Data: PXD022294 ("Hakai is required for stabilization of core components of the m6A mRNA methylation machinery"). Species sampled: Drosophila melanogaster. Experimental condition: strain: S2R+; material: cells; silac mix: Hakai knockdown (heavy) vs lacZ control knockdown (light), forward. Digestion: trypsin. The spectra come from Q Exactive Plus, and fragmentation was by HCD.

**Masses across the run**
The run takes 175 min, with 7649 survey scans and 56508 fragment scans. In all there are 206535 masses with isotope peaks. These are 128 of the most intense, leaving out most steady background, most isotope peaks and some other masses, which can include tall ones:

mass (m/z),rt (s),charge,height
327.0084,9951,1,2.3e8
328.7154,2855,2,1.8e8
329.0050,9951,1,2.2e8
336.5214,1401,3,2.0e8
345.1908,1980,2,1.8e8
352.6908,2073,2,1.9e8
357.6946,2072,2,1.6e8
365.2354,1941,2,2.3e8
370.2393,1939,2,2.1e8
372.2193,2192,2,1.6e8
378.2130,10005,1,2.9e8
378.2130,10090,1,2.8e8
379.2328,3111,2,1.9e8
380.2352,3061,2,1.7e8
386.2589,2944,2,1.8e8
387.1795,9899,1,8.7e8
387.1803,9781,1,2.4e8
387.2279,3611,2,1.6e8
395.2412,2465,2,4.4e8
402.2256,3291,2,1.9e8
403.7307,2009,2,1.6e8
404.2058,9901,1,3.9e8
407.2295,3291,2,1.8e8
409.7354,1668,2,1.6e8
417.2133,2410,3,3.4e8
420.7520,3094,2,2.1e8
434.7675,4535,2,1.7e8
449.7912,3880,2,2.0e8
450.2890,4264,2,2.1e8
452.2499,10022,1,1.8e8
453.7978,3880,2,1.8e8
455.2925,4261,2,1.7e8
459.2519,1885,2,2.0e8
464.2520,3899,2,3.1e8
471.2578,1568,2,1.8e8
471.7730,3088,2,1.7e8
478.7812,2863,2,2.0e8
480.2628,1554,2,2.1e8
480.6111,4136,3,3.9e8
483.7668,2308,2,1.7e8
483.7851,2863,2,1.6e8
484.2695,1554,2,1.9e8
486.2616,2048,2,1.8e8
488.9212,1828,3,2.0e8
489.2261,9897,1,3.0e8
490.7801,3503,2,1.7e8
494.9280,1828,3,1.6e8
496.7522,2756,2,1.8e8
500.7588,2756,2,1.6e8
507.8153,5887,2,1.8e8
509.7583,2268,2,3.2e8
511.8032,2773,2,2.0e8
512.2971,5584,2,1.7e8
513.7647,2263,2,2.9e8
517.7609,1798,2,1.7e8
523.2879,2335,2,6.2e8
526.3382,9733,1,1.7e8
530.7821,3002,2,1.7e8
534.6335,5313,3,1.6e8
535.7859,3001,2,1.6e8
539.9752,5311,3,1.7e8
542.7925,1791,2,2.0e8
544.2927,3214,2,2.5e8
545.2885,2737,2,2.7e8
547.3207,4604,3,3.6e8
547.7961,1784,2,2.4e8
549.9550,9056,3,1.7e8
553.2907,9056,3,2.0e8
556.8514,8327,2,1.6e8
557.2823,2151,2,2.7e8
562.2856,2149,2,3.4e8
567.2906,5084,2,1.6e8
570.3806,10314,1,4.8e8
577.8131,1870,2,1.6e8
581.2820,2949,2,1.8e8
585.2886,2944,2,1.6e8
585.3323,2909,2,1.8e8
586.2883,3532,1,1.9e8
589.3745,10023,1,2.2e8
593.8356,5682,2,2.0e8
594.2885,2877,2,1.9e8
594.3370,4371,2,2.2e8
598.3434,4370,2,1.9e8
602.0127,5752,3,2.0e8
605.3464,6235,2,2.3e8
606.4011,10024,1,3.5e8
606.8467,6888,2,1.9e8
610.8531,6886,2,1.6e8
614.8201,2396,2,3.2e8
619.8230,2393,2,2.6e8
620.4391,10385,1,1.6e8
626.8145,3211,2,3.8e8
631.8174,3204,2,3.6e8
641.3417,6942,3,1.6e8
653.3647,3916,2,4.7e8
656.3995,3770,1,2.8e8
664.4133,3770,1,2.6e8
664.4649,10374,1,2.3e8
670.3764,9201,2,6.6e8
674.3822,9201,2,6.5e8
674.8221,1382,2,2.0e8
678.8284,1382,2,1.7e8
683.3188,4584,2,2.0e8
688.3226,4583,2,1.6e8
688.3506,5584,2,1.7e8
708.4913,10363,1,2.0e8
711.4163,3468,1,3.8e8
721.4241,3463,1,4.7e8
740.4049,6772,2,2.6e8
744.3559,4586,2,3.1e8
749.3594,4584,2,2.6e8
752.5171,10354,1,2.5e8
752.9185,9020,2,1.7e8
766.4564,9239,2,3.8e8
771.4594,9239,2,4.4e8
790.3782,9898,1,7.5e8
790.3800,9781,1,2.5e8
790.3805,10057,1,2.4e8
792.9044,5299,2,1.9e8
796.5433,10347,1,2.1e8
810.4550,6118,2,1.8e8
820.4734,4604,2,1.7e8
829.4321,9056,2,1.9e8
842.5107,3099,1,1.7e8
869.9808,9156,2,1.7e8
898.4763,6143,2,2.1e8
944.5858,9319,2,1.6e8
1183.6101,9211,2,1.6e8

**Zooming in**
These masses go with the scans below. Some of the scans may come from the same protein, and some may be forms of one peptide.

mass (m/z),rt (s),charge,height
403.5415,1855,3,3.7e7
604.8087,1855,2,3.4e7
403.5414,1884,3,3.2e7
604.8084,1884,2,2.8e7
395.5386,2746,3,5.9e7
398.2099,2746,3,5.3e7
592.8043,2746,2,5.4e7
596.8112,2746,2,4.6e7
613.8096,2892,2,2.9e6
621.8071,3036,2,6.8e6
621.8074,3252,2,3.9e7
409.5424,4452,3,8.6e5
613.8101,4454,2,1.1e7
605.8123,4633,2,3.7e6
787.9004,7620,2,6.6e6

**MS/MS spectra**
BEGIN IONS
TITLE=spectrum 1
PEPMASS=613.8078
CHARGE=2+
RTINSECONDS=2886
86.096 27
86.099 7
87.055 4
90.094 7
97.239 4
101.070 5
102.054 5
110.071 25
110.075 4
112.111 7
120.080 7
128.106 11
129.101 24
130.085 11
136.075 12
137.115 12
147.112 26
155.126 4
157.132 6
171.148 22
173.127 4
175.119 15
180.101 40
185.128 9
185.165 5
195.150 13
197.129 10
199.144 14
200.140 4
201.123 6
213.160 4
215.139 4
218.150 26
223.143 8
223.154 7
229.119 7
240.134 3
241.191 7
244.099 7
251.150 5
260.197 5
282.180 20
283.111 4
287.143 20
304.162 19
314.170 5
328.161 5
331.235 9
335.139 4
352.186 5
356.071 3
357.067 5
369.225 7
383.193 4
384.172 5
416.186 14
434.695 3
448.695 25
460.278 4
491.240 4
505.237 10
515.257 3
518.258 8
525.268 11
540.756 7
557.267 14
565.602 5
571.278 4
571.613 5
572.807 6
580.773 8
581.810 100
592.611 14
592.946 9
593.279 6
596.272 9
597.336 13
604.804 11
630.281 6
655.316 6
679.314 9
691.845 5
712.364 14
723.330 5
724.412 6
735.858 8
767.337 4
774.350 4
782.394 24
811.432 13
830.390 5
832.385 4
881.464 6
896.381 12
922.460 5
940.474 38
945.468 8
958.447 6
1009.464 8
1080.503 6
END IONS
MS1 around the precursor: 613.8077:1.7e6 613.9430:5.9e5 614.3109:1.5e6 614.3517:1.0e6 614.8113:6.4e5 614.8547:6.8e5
Best hit: [Delta:H(2)C(2)]-LM[Oxidation]EVDHEIAK (0.80); else anything else (0.20)
Labelled peaks:
- 86.10: imm(L/I)
- 102.05: imm(E)
- 110.07: imm(H)
- 112.11: a1
- 129.10: y1-H2O
- 130.09: y1-NH3
- 147.11: y1
- 200.14: y2-H2O
- 201.12: y2-NH3
- 218.15: y2
- 223.14: b2-CH4SO
- 287.14: b2
- 314.17: internal EIA
- 331.24: y3
- 352.19: b3-CH4SO
- 384.17: b6²⁺
- 416.19: b3
- 448.70: b7²⁺
- 460.28: y4
- 505.24: b8²⁺
- 515.26: b4
- 540.76: b9²⁺
- 581.81: parent-CH4SO²⁺
- 597.34: y5
- 604.80: parent-H2O²⁺
- 630.28: b5
- 712.36: y6
- 767.34: b6
- 811.43: y7
- 832.39: b7-CH4SO
- 896.38: b7
- 922.46: y8-H2O
- 940.47: y8
- 945.47: b8-CH4SO
- 1009.46: b8
- 1080.50: b9

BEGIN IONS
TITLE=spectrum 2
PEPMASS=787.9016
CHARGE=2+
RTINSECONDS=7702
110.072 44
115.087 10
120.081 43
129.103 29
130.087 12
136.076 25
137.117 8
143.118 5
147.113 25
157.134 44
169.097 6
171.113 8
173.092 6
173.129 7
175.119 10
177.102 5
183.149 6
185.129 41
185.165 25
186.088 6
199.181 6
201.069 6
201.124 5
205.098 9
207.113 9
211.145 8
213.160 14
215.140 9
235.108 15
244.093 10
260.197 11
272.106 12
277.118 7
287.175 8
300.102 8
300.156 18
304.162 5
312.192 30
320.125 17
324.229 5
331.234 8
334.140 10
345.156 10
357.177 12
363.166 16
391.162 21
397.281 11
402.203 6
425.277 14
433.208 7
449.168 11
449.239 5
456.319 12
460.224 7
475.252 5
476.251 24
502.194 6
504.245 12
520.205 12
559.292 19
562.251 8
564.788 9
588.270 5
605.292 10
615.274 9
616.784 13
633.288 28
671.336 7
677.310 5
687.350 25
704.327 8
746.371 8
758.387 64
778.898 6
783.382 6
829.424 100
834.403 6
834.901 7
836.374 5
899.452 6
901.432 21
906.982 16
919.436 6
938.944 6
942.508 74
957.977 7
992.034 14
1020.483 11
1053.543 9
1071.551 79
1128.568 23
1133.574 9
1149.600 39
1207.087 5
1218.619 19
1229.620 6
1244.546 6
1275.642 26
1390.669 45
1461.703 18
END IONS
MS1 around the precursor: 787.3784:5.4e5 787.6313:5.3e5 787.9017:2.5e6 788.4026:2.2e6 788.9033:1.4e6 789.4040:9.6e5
Best hit: IADGFELAAQC[Nethylmaleimide]AIK (0.99)
Labelled peaks:
- 120.08: imm(F)
- 129.10: y1-H2O
- 130.09: y1-NH3
- 147.11: y1
- 157.13: a2
- 177.10: internal GF-CO
- 185.13: b2
- 205.10: internal GF
- 244.09: internal ADG
- 260.20: y2
- 272.11: internal C[Nethylmaleimide]A-CO
- 277.12: internal FE
- 300.10: internal C[Nethylmaleimide]A
- 300.16: b3
- 320.13: internal DGF
- 331.23: y3
- 334.14: internal GFE
- 357.18: b4
- 391.16: internal ADGF
- 449.17: internal DGFE
- 476.25: a5
- 504.25: b5
- 559.29: y4
- 605.29: a6
- 615.27: b6-H2O
- 633.29: b6
- 687.35: y5
- 746.37: b7
- 758.39: y6
- 778.90: parent-H2O²⁺
- 829.42: y7
- 942.51: y8
- 1053.54: y9-H2O
- 1071.55: y9
- 1218.62: y10
- 1275.64: y11
- 1390.67: y12
- 1461.70: y13

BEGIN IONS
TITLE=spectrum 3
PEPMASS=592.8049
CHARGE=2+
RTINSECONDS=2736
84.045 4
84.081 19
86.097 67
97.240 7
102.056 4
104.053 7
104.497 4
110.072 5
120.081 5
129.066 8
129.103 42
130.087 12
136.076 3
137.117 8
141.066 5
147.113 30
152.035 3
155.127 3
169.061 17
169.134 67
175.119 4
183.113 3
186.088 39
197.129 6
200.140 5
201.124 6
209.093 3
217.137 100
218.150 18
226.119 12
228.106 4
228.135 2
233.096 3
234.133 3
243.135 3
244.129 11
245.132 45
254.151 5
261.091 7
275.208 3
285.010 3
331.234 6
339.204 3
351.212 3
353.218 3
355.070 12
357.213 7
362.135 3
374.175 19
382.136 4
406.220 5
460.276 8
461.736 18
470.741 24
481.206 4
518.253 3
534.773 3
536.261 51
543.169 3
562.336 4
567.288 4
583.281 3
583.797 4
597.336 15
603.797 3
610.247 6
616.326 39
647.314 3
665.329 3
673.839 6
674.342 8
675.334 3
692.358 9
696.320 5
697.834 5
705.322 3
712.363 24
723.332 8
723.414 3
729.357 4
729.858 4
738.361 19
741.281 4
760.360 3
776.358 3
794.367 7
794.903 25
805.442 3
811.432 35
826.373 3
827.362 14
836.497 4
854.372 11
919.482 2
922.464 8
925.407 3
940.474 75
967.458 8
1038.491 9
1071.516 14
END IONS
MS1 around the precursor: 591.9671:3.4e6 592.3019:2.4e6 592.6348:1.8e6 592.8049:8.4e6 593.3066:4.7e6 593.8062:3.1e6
Best hit: LMEVDHEIAK (0.99)
Labelled peaks:
- 84.05: imm(E-H2O)
- 84.08: imm(K-NH3)
- 86.10: imm(L/I)
- 102.06: imm(E)
- 104.05: imm(M)
- 110.07: imm(H)
- 129.10: y1-H2O
- 130.09: y1-NH3
- 147.11: y1
- 200.14: y2-H2O
- 201.12: y2-NH3
- 217.14: a2
- 218.15: y2
- 233.10: internal ME-CO
- 243.14: internal EI
- 245.13: b2
- 261.09: internal ME
- 331.23: y3
- 374.18: b3
- 382.14: internal DHE
- 406.22: y7²⁺
- 460.28: y4
- 461.74: y8-H2O²⁺
- 470.74: y8²⁺
- 481.21: internal EVDH
- 536.26: y9²⁺
- 583.80: parent-H2O²⁺
- 597.34: y5
- 712.36: y6
- 811.43: y7
- 826.37: a7
- 854.37: b7
- 922.46: y8-H2O
- 940.47: y8
- 967.46: b8
- 1038.49: b9
- 1071.52: y9

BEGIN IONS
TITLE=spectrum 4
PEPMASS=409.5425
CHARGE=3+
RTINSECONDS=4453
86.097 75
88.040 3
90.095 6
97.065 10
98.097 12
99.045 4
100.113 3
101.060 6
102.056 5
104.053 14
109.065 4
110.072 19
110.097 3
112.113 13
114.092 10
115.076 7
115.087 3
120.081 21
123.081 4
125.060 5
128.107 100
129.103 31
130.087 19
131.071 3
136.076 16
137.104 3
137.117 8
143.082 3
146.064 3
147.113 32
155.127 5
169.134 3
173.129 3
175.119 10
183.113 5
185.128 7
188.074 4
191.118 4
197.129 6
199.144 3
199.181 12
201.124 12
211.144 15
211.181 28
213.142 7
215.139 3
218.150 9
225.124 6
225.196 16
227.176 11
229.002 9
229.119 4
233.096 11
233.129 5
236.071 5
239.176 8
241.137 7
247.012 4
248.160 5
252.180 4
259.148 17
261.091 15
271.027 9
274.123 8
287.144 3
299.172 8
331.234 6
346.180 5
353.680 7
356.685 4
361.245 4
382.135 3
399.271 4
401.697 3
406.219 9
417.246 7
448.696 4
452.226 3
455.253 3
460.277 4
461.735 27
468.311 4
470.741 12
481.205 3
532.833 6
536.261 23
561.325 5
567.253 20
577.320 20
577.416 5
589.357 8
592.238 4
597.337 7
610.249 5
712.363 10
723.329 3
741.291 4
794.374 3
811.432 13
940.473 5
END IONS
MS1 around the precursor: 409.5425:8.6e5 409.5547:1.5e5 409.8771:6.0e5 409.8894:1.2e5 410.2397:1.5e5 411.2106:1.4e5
Compared with scan 3, the neutral mass is about 42.01 Da heavier. The peaks in common include scan 3's y4, y5, y6, y7, y7²⁺, y8, y8²⁺ and y9²⁺. Moved by the same mass: scan 3's b2 to 287.14.
Best hit: [Acetyl]-LMEVDHEIAK (0.85); else anything else (0.15)
Labelled peaks:
- 86.10: imm(L/I)
- 88.04: imm(D)
- 102.06: imm(E)
- 104.05: imm(M)
- 110.07: imm(H)
- 128.11: a1
- 129.10: y1-H2O
- 130.09: y1-NH3
- 147.11: y1
- 185.13: internal IA
- 201.12: y2-NH3
- 218.15: y2
- 229.12: internal EV
- 233.10: internal ME-CO
- 259.15: a2
- 261.09: internal ME
- 287.14: b2
- 299.17: y5²⁺
- 331.23: y3
- 356.69: y6²⁺
- 382.14: internal DHE
- 406.22: y7²⁺
- 448.70: b7²⁺
- 460.28: y4
- 461.74: y8-H2O²⁺
- 470.74: y8²⁺
- 481.21: internal EVDH
- 536.26: y9²⁺
- 597.34: y5
- 712.36: y6
- 811.43: y7
- 940.47: y8

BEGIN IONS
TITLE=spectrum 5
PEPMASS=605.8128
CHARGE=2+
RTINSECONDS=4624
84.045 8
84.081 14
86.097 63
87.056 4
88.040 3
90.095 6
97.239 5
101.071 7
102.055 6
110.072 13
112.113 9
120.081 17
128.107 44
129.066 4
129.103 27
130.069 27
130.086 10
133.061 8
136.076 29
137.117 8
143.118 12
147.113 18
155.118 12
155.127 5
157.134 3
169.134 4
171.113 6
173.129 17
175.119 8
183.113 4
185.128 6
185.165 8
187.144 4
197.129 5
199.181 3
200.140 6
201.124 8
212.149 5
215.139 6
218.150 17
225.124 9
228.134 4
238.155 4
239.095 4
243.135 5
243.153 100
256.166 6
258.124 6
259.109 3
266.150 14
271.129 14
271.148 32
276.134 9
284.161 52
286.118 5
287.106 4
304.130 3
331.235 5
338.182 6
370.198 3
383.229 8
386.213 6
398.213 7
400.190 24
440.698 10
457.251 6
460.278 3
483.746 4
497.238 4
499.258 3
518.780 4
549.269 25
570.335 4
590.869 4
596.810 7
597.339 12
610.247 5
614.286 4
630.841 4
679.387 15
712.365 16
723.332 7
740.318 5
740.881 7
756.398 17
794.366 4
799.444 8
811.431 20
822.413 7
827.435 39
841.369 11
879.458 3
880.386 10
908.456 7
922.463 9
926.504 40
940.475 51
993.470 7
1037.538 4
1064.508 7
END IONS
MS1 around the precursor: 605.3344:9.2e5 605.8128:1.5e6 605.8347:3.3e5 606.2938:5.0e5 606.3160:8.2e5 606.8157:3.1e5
Best hit: no peptide assigned

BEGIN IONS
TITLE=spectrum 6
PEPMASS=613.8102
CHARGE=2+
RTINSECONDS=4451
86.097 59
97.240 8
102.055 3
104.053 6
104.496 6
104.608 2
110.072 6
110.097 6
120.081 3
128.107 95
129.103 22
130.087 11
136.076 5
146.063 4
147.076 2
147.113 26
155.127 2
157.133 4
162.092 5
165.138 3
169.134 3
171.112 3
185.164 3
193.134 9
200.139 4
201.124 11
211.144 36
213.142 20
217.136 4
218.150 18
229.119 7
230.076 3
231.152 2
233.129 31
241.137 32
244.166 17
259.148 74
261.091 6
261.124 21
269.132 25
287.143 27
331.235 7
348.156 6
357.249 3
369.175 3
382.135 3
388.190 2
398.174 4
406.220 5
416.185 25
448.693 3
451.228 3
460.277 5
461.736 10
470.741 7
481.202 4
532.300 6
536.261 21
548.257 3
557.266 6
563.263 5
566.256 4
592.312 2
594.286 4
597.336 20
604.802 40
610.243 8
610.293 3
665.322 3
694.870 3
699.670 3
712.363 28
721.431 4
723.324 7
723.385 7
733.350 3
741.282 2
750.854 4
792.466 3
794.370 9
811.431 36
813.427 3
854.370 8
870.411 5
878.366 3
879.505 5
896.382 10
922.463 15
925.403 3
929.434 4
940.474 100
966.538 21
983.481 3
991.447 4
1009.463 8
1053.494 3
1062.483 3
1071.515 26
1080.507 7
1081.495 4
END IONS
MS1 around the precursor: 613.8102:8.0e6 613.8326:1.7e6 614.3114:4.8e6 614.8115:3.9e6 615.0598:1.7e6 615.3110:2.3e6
Same neutral mass as scan 4, in a different charge state and at about the same time. Shared peaks include that scan's y4, y5, y6, y7, y7²⁺, y8, y8²⁺ and y9²⁺.
Best hit: [Acetyl]-LMEVDHEIAK (0.55); else anything else (0.45)
Labelled peaks:
- 86.10: imm(L/I)
- 102.06: imm(E)
- 104.05: imm(M)
- 110.07: imm(H)
- 128.11: a1
- 129.10: y1-H2O
- 130.09: y1-NH3
- 147.11: y1
- 200.14: y2-H2O
- 201.12: y2-NH3
- 218.15: y2
- 229.12: internal EV
- 259.15: a2
- 261.09: internal ME
- 269.13: b2-H2O
- 287.14: b2
- 331.24: y3
- 382.14: internal DHE
- 388.19: a3
- 398.17: b3-H2O
- 406.22: y7²⁺
- 416.19: b3
- 448.69: b7²⁺
- 451.23: internal HEIA
- 460.28: y4
- 461.74: y8-H2O²⁺
- 470.74: y8²⁺
- 481.20: internal EVDH
- 536.26: y9²⁺
- 597.34: y5
- 604.80: parent-H2O²⁺
- 712.36: y6
- 811.43: y7
- 878.37: b7-H2O
- 896.38: b7
- 922.46: y8-H2O
- 940.47: y8
- 1009.46: b8
- 1071.52: y9
- 1080.51: b9

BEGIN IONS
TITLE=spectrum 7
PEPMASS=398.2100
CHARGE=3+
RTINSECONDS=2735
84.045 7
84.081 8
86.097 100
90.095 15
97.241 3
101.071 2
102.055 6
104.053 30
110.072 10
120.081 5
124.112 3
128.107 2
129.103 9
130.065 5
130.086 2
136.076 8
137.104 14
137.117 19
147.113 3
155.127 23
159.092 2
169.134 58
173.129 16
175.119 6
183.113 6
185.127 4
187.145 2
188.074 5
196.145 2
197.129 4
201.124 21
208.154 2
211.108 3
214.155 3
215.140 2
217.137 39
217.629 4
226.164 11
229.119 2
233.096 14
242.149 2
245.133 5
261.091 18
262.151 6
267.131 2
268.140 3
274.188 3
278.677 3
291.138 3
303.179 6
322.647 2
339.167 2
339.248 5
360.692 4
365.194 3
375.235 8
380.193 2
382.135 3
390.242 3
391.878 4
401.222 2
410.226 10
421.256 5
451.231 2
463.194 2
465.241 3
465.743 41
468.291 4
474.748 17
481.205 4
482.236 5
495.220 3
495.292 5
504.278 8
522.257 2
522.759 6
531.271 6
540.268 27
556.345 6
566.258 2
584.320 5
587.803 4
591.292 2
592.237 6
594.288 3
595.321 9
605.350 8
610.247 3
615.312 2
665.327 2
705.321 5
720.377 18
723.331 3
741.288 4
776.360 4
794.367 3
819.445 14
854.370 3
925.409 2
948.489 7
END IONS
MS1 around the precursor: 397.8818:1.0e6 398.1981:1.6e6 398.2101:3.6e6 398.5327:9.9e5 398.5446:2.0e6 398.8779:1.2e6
Relative to scan 3, the neutral mass is about 8.01 Da heavier. Recurring here: scan 3's b2 and b7. Moved by the same mass: that scan's y1 to 155.13, y2 to 226.16, y3 to 339.25, y4 to 468.29, y5 to 605.35.
Best hit: LMEVDHEIAK[Label:13C(6)15N(2)] (0.99)
Labelled peaks:
- 84.05: imm(E-H2O)
- 86.10: imm(L/I)
- 102.06: imm(E)
- 104.05: imm(M)
- 110.07: imm(H)
- 137.12: y1-H2O
- 155.13: y1
- 185.13: internal IA
- 201.12: internal EV-CO
- 208.15: y2-H2O
- 211.11: internal EV-H2O
- 217.14: a2
- 226.16: y2
- 229.12: internal EV
- 233.10: internal ME-CO
- 245.13: b2
- 261.09: internal ME
- 303.18: y5²⁺
- 339.25: y3
- 360.69: y6²⁺
- 380.19: internal HEI
- 382.14: internal DHE
- 401.22: y7-H2O²⁺
- 410.23: y7²⁺
- 451.23: internal HEIA
- 465.74: y8-H2O²⁺
- 468.29: y4
- 474.75: y8²⁺
- 481.21: internal EVDH
- 495.22: internal DHEI
- 540.27: y9²⁺
- 605.35: y5
- 720.38: y6
- 819.45: y7
- 854.37: b7
- 948.49: y8

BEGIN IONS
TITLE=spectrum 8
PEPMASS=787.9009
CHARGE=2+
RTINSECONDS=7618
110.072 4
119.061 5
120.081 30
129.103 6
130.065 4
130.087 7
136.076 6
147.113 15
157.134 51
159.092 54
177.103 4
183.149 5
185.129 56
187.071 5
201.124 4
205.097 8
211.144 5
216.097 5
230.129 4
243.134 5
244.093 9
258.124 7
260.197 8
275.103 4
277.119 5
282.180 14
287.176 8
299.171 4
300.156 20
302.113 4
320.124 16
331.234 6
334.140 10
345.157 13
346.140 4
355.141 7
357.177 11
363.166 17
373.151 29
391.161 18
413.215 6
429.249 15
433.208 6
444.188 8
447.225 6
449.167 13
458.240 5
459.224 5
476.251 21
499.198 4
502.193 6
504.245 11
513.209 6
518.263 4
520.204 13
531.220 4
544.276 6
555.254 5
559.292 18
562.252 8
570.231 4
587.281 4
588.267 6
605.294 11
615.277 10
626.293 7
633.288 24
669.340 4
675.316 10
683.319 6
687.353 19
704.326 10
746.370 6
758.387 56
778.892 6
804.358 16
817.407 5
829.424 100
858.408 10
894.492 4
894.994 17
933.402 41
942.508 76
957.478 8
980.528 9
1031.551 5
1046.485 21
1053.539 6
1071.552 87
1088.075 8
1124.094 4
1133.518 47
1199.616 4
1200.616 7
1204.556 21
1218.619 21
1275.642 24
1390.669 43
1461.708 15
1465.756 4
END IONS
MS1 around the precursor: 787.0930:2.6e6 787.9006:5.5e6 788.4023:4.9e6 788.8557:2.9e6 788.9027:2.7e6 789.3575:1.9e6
The same precursor as scan 2. Shared peaks include scan 2's y6, y7, y8, y9, y10, y11, y12 and y13.
Best hit: IADGFELAAQC[Nethylmaleimide]AIK (0.99)
Labelled peaks:
- 120.08: imm(F)
- 129.10: y1-H2O
- 130.09: y1-NH3
- 147.11: y1
- 157.13: a2
- 177.10: internal GF-CO
- 185.13: b2
- 187.07: internal AD
- 205.10: internal GF
- 243.13: internal EL
- 244.09: internal ADG
- 260.20: y2
- 277.12: internal FE
- 300.16: b3
- 320.12: internal DGF
- 331.23: y3
- 334.14: internal GFE
- 357.18: b4
- 391.16: internal ADGF
- 447.23: internal GFEL
- 449.17: internal DGFE
- 476.25: a5
- 499.20: internal AAQC[Nethylmaleimide]
- 504.25: b5
- 559.29: y4
- 605.29: a6
- 615.28: b6-H2O
- 633.29: b6
- 687.35: y5
- 746.37: b7
- 758.39: y6
- 778.89: parent-H2O²⁺
- 817.41: b8
- 829.42: y7
- 942.51: y8
- 1053.54: y9-H2O
- 1071.55: y9
- 1200.62: y10-H2O
- 1218.62: y10
- 1275.64: y11
- 1390.67: y12
- 1461.71: y13

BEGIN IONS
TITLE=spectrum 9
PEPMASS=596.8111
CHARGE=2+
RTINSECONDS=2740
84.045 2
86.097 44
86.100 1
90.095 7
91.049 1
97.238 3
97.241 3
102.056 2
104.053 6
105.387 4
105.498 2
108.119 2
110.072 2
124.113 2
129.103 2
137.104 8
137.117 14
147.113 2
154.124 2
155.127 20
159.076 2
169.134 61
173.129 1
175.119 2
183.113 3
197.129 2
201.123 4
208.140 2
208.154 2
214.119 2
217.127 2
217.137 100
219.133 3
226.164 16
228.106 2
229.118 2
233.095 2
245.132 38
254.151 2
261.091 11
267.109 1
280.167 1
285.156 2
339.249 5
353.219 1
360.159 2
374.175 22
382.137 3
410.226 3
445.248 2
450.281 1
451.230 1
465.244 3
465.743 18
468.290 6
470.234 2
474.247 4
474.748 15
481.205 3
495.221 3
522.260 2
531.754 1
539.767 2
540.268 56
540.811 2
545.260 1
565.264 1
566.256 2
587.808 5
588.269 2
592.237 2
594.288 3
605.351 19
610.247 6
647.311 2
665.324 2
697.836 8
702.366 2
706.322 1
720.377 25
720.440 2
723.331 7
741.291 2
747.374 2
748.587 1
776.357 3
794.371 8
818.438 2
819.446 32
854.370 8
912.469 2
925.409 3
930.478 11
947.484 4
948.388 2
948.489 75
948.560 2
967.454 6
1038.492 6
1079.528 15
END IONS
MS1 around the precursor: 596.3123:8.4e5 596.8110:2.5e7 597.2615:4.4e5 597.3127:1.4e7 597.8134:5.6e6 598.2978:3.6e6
Same neutral mass as scan 7, at another charge and at about the same time. Shared peaks include scan 7's y4, y5, y6, y7, y7²⁺, y8, y8²⁺ and y9²⁺.
Best hit: LMEVDHEIAK[Label:13C(6)15N(2)] (0.99)
Labelled peaks:
- 84.05: imm(E-H2O)
- 86.10: imm(L/I)
- 102.06: imm(E)
- 104.05: imm(M)
- 110.07: imm(H)
- 137.12: y1-H2O
- 155.13: y1
- 201.12: internal EV-CO
- 208.15: y2-H2O
- 217.14: a2
- 226.16: y2
- 229.12: internal EV
- 233.10: internal ME-CO
- 245.13: b2
- 261.09: internal ME
- 267.11: internal HE
- 339.25: y3
- 360.16: internal MEV
- 374.18: b3
- 382.14: internal DHE
- 410.23: y7²⁺
- 450.28: y4-H2O
- 451.23: internal HEIA
- 465.74: y8-H2O²⁺
- 468.29: y4
- 474.75: y8²⁺
- 481.21: internal EVDH
- 495.22: internal DHEI
- 531.75: y9-NH3²⁺
- 540.27: y9²⁺
- 587.81: parent-H2O²⁺
- 588.27: b5
- 605.35: y5
- 702.37: y6-H2O
- 720.38: y6
- 819.45: y7
- 854.37: b7
- 930.48: y8-H2O
- 948.49: y8
- 967.45: b8
- 1038.49: b9
- 1079.53: y9

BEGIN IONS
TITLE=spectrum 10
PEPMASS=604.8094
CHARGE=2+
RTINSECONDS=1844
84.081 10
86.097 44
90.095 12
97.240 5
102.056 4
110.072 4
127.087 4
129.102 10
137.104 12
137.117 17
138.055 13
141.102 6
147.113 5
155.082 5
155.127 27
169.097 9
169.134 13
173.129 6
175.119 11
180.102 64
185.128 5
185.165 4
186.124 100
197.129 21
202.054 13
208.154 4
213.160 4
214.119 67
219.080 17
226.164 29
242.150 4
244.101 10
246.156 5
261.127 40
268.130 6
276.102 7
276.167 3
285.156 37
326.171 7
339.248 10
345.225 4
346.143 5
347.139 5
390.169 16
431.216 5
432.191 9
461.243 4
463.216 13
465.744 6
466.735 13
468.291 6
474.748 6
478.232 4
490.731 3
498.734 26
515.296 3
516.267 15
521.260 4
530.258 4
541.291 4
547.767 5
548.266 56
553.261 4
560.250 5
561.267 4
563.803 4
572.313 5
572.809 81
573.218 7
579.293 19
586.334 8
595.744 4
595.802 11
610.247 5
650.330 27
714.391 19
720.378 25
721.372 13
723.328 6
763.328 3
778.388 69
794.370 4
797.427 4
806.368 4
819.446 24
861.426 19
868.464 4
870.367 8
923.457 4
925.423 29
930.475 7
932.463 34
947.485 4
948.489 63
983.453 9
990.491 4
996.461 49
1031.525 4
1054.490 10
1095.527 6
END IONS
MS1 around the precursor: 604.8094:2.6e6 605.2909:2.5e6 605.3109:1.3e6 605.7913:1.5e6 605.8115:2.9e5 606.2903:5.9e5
Relative to scan 7, this peptide measures about 16.00 Da heavier. The peaks in common include that scan's y1, y2, y3, y4, y6, y7, y8 and y8²⁺. Moved by the same mass, divided by the ion's charge: that scan's b2 to 261.13, b7 to 870.37, y9²⁺ to 548.27.
Best hit: LM[Oxidation]EVDHEIAK[Label:13C(6)15N(2)] (0.99)
Labelled peaks:
- 86.10: imm(L/I)
- 102.06: imm(E)
- 110.07: imm(H)
- 137.12: y1-H2O
- 155.13: y1
- 197.13: b2-CH4SO
- 208.15: y2-H2O
- 226.16: y2
- 261.13: b2
- 326.17: b3-CH4SO
- 339.25: y3
- 390.17: b3
- 465.74: y8-H2O²⁺
- 468.29: y4
- 474.75: y8²⁺
- 516.27: y9-CH4SO²⁺
- 548.27: y9²⁺
- 572.81: parent-CH4SO²⁺
- 595.80: parent-H2O²⁺
- 720.38: y6
- 806.37: b7-CH4SO
- 819.45: y7
- 870.37: b7
- 930.48: y8-H2O
- 948.49: y8
- 983.45: b8
- 990.49: b9-CH4SO
- 1031.53: y9-CH4SO
- 1054.49: b9
- 1095.53: y9

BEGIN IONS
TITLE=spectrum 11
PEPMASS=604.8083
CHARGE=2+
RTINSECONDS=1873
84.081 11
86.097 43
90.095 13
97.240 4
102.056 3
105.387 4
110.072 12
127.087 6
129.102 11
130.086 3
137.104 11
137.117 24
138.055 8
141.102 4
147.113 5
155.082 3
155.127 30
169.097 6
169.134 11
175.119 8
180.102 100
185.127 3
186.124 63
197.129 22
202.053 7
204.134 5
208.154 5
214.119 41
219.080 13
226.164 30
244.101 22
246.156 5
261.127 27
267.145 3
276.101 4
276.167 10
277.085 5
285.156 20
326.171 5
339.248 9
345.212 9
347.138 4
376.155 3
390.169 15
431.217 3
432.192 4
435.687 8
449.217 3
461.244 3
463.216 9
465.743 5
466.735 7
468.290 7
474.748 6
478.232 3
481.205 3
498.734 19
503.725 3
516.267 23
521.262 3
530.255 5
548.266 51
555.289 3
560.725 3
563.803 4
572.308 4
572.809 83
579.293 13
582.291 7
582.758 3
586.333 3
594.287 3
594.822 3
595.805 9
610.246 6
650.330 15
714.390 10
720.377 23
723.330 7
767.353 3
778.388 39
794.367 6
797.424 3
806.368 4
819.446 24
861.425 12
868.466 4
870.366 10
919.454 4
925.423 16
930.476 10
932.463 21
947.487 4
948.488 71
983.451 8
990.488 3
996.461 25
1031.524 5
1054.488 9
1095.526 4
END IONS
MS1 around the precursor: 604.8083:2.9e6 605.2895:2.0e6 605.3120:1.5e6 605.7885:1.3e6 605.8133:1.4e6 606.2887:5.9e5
Same precursor as scan 10 and at about the same time. Shared peaks include scan 10's y3, y4, y6, y7, y8, y8²⁺, y9 and y9²⁺.
Best hit: LM[Oxidation]EVDHEIAK[Label:13C(6)15N(2)] (0.99)
Labelled peaks:
- 86.10: imm(L/I)
- 102.06: imm(E)
- 110.07: imm(H)
- 137.12: y1-H2O
- 155.13: y1
- 197.13: b2-CH4SO
- 208.15: y2-H2O
- 226.16: y2
- 261.13: b2
- 326.17: b3-CH4SO
- 339.25: y3
- 376.16: internal M[Oxidation]EV
- 390.17: b3
- 435.69: b7²⁺
- 465.74: y8-H2O²⁺
- 468.29: y4
- 474.75: y8²⁺
- 481.21: internal EVDH
- 516.27: y9-CH4SO²⁺
- 548.27: y9²⁺
- 572.81: parent-CH4SO²⁺
- 595.81: parent-H2O²⁺
- 720.38: y6
- 806.37: b7-CH4SO
- 819.45: y7
- 870.37: b7
- 919.45: b8-CH4SO
- 930.48: y8-H2O
- 948.49: y8
- 983.45: b8
- 990.49: b9-CH4SO
- 1031.52: y9-CH4SO
- 1054.49: b9
- 1095.53: y9

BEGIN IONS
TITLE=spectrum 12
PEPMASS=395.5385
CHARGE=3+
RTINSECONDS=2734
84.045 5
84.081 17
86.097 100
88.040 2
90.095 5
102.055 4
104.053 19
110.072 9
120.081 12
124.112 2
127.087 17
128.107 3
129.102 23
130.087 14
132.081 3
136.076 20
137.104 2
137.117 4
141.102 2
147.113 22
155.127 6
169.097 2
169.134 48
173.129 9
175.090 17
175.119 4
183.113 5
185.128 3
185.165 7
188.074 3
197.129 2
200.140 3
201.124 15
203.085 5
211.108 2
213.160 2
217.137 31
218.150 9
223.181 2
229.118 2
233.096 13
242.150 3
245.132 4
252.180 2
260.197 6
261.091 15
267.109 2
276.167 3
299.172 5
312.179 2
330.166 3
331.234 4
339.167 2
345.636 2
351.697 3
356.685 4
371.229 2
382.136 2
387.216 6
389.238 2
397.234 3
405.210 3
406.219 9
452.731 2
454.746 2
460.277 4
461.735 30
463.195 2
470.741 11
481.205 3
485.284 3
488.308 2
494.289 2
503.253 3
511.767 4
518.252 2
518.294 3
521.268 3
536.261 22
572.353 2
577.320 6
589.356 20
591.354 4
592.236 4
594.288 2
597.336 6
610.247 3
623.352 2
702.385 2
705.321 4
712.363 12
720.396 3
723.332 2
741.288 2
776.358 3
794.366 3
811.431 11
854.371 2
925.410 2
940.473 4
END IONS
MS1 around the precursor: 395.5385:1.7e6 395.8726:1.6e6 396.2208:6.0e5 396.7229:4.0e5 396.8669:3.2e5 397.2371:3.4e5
Same neutral mass as scan 3, in a different charge state and at about the same time. Recurring here: scan 3's y4, y5, y6, y7, y7²⁺, y8, y8²⁺ and y9²⁺.
Best hit: LMEVDHEIAK (0.99)
Labelled peaks:
- 84.05: imm(E-H2O)
- 84.08: imm(K-NH3)
- 86.10: imm(L/I)
- 88.04: imm(D)
- 102.06: imm(E)
- 104.05: imm(M)
- 110.07: imm(H)
- 129.10: y1-H2O
- 130.09: y1-NH3
- 147.11: y1
- 185.13: internal IA
- 200.14: y2-H2O
- 201.12: y2-NH3
- 211.11: internal EV-H2O
- 217.14: a2
- 218.15: y2
- 229.12: internal EV
- 233.10: internal ME-CO
- 245.13: b2
- 261.09: internal ME
- 267.11: internal HE
- 299.17: y5²⁺
- 331.23: y3
- 356.69: y6²⁺
- 382.14: internal DHE
- 406.22: y7²⁺
- 460.28: y4
- 461.74: y8-H2O²⁺
- 470.74: y8²⁺
- 481.21: internal EVDH
- 536.26: y9²⁺
- 597.34: y5
- 712.36: y6
- 811.43: y7
- 854.37: b7
- 940.47: y8

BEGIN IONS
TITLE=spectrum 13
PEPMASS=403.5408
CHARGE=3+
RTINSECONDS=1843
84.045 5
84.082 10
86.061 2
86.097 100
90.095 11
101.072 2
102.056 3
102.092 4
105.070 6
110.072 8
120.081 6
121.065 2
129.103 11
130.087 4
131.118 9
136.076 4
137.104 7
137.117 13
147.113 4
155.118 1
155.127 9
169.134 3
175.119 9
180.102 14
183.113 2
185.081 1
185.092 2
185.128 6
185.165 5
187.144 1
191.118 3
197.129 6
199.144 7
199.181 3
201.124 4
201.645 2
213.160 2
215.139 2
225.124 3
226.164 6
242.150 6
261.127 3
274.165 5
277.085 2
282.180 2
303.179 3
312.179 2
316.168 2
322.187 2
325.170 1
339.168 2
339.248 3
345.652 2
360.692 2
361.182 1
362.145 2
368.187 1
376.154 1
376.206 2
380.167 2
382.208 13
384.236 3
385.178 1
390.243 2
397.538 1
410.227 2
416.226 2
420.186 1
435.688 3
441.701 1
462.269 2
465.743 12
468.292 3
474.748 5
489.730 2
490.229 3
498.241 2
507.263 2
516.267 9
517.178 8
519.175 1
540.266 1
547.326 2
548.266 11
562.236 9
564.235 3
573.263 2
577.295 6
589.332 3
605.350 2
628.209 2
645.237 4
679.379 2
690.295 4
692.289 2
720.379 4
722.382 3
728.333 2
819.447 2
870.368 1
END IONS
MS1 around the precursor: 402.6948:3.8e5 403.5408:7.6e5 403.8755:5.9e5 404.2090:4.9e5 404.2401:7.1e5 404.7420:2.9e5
Same neutral mass as scan 11, in a different charge state. The peaks in common include scan 11's y1, y2, y3, y4, y6, y7, y8²⁺ and y9²⁺.
Best hit: LM[Oxidation]EVDHEIAK[Label:13C(6)15N(2)] (0.99)
Labelled peaks:
- 84.05: imm(E-H2O)
- 86.10: imm(L/I)
- 102.06: imm(E)
- 105.07: y2-NH3²⁺
- 110.07: imm(H)
- 137.12: y1-H2O
- 155.13: y1
- 197.13: b2-CH4SO
- 226.16: y2
- 261.13: b2
- 303.18: y5²⁺
- 339.25: y3
- 360.69: y6²⁺
- 376.15: internal M[Oxidation]EV
- 382.21: parent-CH4SO³⁺
- 397.54: parent-H2O³⁺
- 410.23: y7²⁺
- 435.69: b7²⁺
- 465.74: y8-H2O²⁺
- 468.29: y4
- 474.75: y8²⁺
- 516.27: y9-CH4SO²⁺
- 540.27: b5-CH4SO
- 548.27: y9²⁺
- 605.35: y5
- 720.38: y6
- 819.45: y7
- 870.37: b7

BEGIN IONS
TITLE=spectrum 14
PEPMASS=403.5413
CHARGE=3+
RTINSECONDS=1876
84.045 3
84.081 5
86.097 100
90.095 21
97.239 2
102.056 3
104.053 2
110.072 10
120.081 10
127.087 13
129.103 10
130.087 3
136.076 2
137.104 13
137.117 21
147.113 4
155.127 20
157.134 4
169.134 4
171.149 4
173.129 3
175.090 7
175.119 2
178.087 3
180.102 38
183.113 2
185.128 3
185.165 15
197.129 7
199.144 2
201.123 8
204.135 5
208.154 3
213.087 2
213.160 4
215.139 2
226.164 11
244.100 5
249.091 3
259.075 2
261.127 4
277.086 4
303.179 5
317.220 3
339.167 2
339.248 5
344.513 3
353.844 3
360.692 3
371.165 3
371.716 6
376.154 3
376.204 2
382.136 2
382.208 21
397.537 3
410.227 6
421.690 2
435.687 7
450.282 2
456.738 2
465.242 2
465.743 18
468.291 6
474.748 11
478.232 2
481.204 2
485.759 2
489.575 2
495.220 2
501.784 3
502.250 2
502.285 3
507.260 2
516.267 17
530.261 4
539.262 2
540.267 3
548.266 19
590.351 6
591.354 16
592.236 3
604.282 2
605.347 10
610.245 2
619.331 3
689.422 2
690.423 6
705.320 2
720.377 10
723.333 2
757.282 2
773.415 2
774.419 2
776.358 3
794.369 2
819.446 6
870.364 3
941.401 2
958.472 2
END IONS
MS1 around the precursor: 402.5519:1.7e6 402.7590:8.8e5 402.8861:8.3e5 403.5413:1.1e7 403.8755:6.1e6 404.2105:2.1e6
Same neutral mass as scan 11, at another charge and at about the same time. Shared peaks include that scan's y1, y2, y3, y4, y6, y7, y8²⁺ and y9²⁺.
Best hit: LM[Oxidation]EVDHEIAK[Label:13C(6)15N(2)] (0.99)
Labelled peaks:
- 84.05: imm(E-H2O)
- 86.10: imm(L/I)
- 102.06: imm(E)
- 104.05: imm(M)
- 110.07: imm(H)
- 137.12: y1-H2O
- 155.13: y1
- 157.13: internal IA-CO
- 185.13: internal IA
- 197.13: b2-CH4SO
- 208.15: y2-H2O
- 226.16: y2
- 249.09: internal M[Oxidation]E-CO
- 259.08: internal M[Oxidation]E-H2O
- 261.13: b2
- 277.09: internal M[Oxidation]E
- 303.18: y5²⁺
- 339.25: y3
- 360.69: y6²⁺
- 371.17: b6²⁺
- 376.15: internal M[Oxidation]EV
- 382.14: internal DHE
- 382.21: parent-CH4SO³⁺
- 397.54: parent-H2O³⁺
- 410.23: y7²⁺
- 435.69: b7²⁺
- 450.28: y4-H2O
- 465.74: y8-H2O²⁺
- 468.29: y4
- 474.75: y8²⁺
- 481.20: internal EVDH
- 495.22: internal DHEI
- 516.27: y9-CH4SO²⁺
- 539.26: y9-H2O²⁺
- 540.27: b5-CH4SO
- 548.27: y9²⁺
- 605.35: y5
- 720.38: y6
- 819.45: y7
- 870.36: b7

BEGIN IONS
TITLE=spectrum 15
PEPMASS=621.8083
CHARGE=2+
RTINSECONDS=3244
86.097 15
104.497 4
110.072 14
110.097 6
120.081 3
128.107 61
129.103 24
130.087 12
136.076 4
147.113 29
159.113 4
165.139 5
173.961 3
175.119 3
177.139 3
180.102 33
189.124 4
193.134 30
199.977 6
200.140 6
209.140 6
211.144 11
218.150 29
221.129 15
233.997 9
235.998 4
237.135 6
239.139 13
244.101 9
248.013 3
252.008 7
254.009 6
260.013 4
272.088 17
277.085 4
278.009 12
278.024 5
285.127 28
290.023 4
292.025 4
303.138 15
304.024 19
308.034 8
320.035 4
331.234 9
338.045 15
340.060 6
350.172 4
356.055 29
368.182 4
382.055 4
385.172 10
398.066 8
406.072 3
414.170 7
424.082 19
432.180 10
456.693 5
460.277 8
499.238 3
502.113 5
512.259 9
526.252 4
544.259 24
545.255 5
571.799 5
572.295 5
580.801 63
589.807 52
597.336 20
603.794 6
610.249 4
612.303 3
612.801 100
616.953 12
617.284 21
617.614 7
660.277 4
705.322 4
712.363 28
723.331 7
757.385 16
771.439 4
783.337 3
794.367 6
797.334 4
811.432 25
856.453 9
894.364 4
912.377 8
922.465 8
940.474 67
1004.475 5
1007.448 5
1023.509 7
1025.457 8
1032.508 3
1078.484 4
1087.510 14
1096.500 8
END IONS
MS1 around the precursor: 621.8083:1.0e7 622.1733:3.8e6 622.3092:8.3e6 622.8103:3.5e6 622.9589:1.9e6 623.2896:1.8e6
Compared with scan 4, the neutral mass is about 16.00 Da heavier. Recurring here: that scan's y1, y2, y3, y4, y5, y6, y7 and y8. Moved by the same mass, divided by the ion's charge: scan 4's b2 to 303.14, b7²⁺ to 456.69, y9²⁺ to 544.26.
Best hit: [Acetyl]-LM[Oxidation]EVDHEIAK (0.55); else anything else (0.45)
Labelled peaks:
- 86.10: imm(L/I)
- 110.07: imm(H)
- 128.11: a1
- 129.10: y1-H2O
- 130.09: y1-NH3
- 147.11: y1
- 200.14: y2-H2O
- 218.15: y2
- 239.14: b2-CH4SO
- 277.09: internal M[Oxidation]E
- 285.13: b2-H2O
- 303.14: b2
- 331.23: y3
- 368.18: b3-CH4SO
- 414.17: b3-H2O
- 432.18: b3
- 456.69: b7²⁺
- 460.28: y4
- 512.26: y9-CH4SO²⁺
- 544.26: y9²⁺
- 589.81: parent-CH4SO²⁺
- 597.34: y5
- 612.80: parent-H2O²⁺
- 712.36: y6
- 783.34: b6
- 811.43: y7
- 894.36: b7-H2O
- 912.38: b7
- 922.47: y8-H2O
- 940.47: y8
- 1007.45: b8-H2O
- 1023.51: y9-CH4SO
- 1025.46: b8
- 1078.48: b9-H2O
- 1087.51: y9
- 1096.50: b9

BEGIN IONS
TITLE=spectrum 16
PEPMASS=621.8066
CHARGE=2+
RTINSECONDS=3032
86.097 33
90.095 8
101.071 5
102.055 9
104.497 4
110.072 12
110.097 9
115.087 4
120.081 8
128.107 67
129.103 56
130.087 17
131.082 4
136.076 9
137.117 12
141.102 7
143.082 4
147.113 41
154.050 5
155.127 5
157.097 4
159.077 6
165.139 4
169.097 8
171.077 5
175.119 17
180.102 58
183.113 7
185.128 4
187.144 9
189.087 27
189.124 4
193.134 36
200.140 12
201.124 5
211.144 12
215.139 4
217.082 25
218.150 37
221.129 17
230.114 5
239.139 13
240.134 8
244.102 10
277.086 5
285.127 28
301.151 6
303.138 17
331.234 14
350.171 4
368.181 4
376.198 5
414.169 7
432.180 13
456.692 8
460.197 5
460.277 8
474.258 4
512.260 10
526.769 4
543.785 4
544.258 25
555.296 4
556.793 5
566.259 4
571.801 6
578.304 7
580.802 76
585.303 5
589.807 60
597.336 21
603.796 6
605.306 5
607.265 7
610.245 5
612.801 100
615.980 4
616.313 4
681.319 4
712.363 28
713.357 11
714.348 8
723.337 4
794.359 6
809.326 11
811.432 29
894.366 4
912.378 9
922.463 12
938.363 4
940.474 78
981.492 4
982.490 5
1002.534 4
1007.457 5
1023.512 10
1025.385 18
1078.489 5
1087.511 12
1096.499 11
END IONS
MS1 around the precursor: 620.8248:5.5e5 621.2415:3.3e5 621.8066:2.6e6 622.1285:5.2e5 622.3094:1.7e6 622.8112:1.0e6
Relative to scan 4, this peptide measures about 15.99 Da heavier. The peaks in common include scan 4's y1, y2, y3, y4, y5, y6, y7 and y8. Moved by the same mass, divided by the ion's charge: that scan's b2 to 303.14, b7²⁺ to 456.69, y9²⁺ to 544.26.
Best hit: [Acetyl]-LM[Oxidation]EVDHEIAK (0.75); else anything else (0.25)
Labelled peaks:
- 86.10: imm(L/I)
- 102.06: imm(E)
- 110.07: imm(H)
- 128.11: a1
- 129.10: y1-H2O
- 130.09: y1-NH3
- 147.11: y1
- 185.13: internal IA
- 200.14: y2-H2O
- 201.12: y2-NH3
- 218.15: y2
- 239.14: b2-CH4SO
- 277.09: internal M[Oxidation]E
- 285.13: b2-H2O
- 303.14: b2
- 331.23: y3
- 368.18: b3-CH4SO
- 414.17: b3-H2O
- 432.18: b3
- 456.69: b7²⁺
- 460.28: y4
- 512.26: y9-CH4SO²⁺
- 544.26: y9²⁺
- 589.81: parent-CH4SO²⁺
- 597.34: y5
- 612.80: parent-H2O²⁺
- 712.36: y6
- 811.43: y7
- 894.37: b7-H2O
- 912.38: b7
- 922.46: y8-H2O
- 940.47: y8
- 1007.46: b8-H2O
- 1023.51: y9-CH4SO
- 1078.49: b9-H2O
- 1087.51: y9
- 1096.50: b9

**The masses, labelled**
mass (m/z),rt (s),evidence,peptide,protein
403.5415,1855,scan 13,LM[Oxidation]EVDHEIAK[Label:13C(6)15N(2)],CCT5
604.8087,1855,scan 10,LM[Oxidation]EVDHEIAK[Label:13C(6)15N(2)],CCT5
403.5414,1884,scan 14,LM[Oxidation]EVDHEIAK[Label:13C(6)15N(2)],CCT5
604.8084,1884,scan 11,LM[Oxidation]EVDHEIAK[Label:13C(6)15N(2)],CCT5
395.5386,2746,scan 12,LMEVDHEIAK,CCT5
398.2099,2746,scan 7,LMEVDHEIAK[Label:13C(6)15N(2)],CCT5
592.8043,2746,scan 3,LMEVDHEIAK,CCT5
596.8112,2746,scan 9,LMEVDHEIAK[Label:13C(6)15N(2)],CCT5
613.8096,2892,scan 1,[Delta:H(2)C(2)]-LM[Oxidation]EVDHEIAK (uncertain),"CCT5, if the peptide is right"
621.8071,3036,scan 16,[Acetyl]-LM[Oxidation]EVDHEIAK (uncertain),"CCT5, if the peptide is right"
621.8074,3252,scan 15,[Acetyl]-LM[Oxidation]EVDHEIAK (uncertain),"CCT5, if the peptide is right"
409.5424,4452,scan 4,[Acetyl]-LMEVDHEIAK,CCT5
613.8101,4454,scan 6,[Acetyl]-LMEVDHEIAK (uncertain),"CCT5, if the peptide is right"
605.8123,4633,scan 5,not assigned,-
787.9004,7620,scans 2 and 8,IADGFELAAQC[Nethylmaleimide]AIK,CCT5

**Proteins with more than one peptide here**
- Scans 2, 3, 4, 7, 8, 9, 10, 11, 12, 13 and 14: 2 peptides of T-complex protein 1 subunit epsilon (CCT5, Q7KKI0). These scans cover residues 81-90 and 134-147 of its 542 residues. Scans 1, 6, 15 and 16 may belong here too.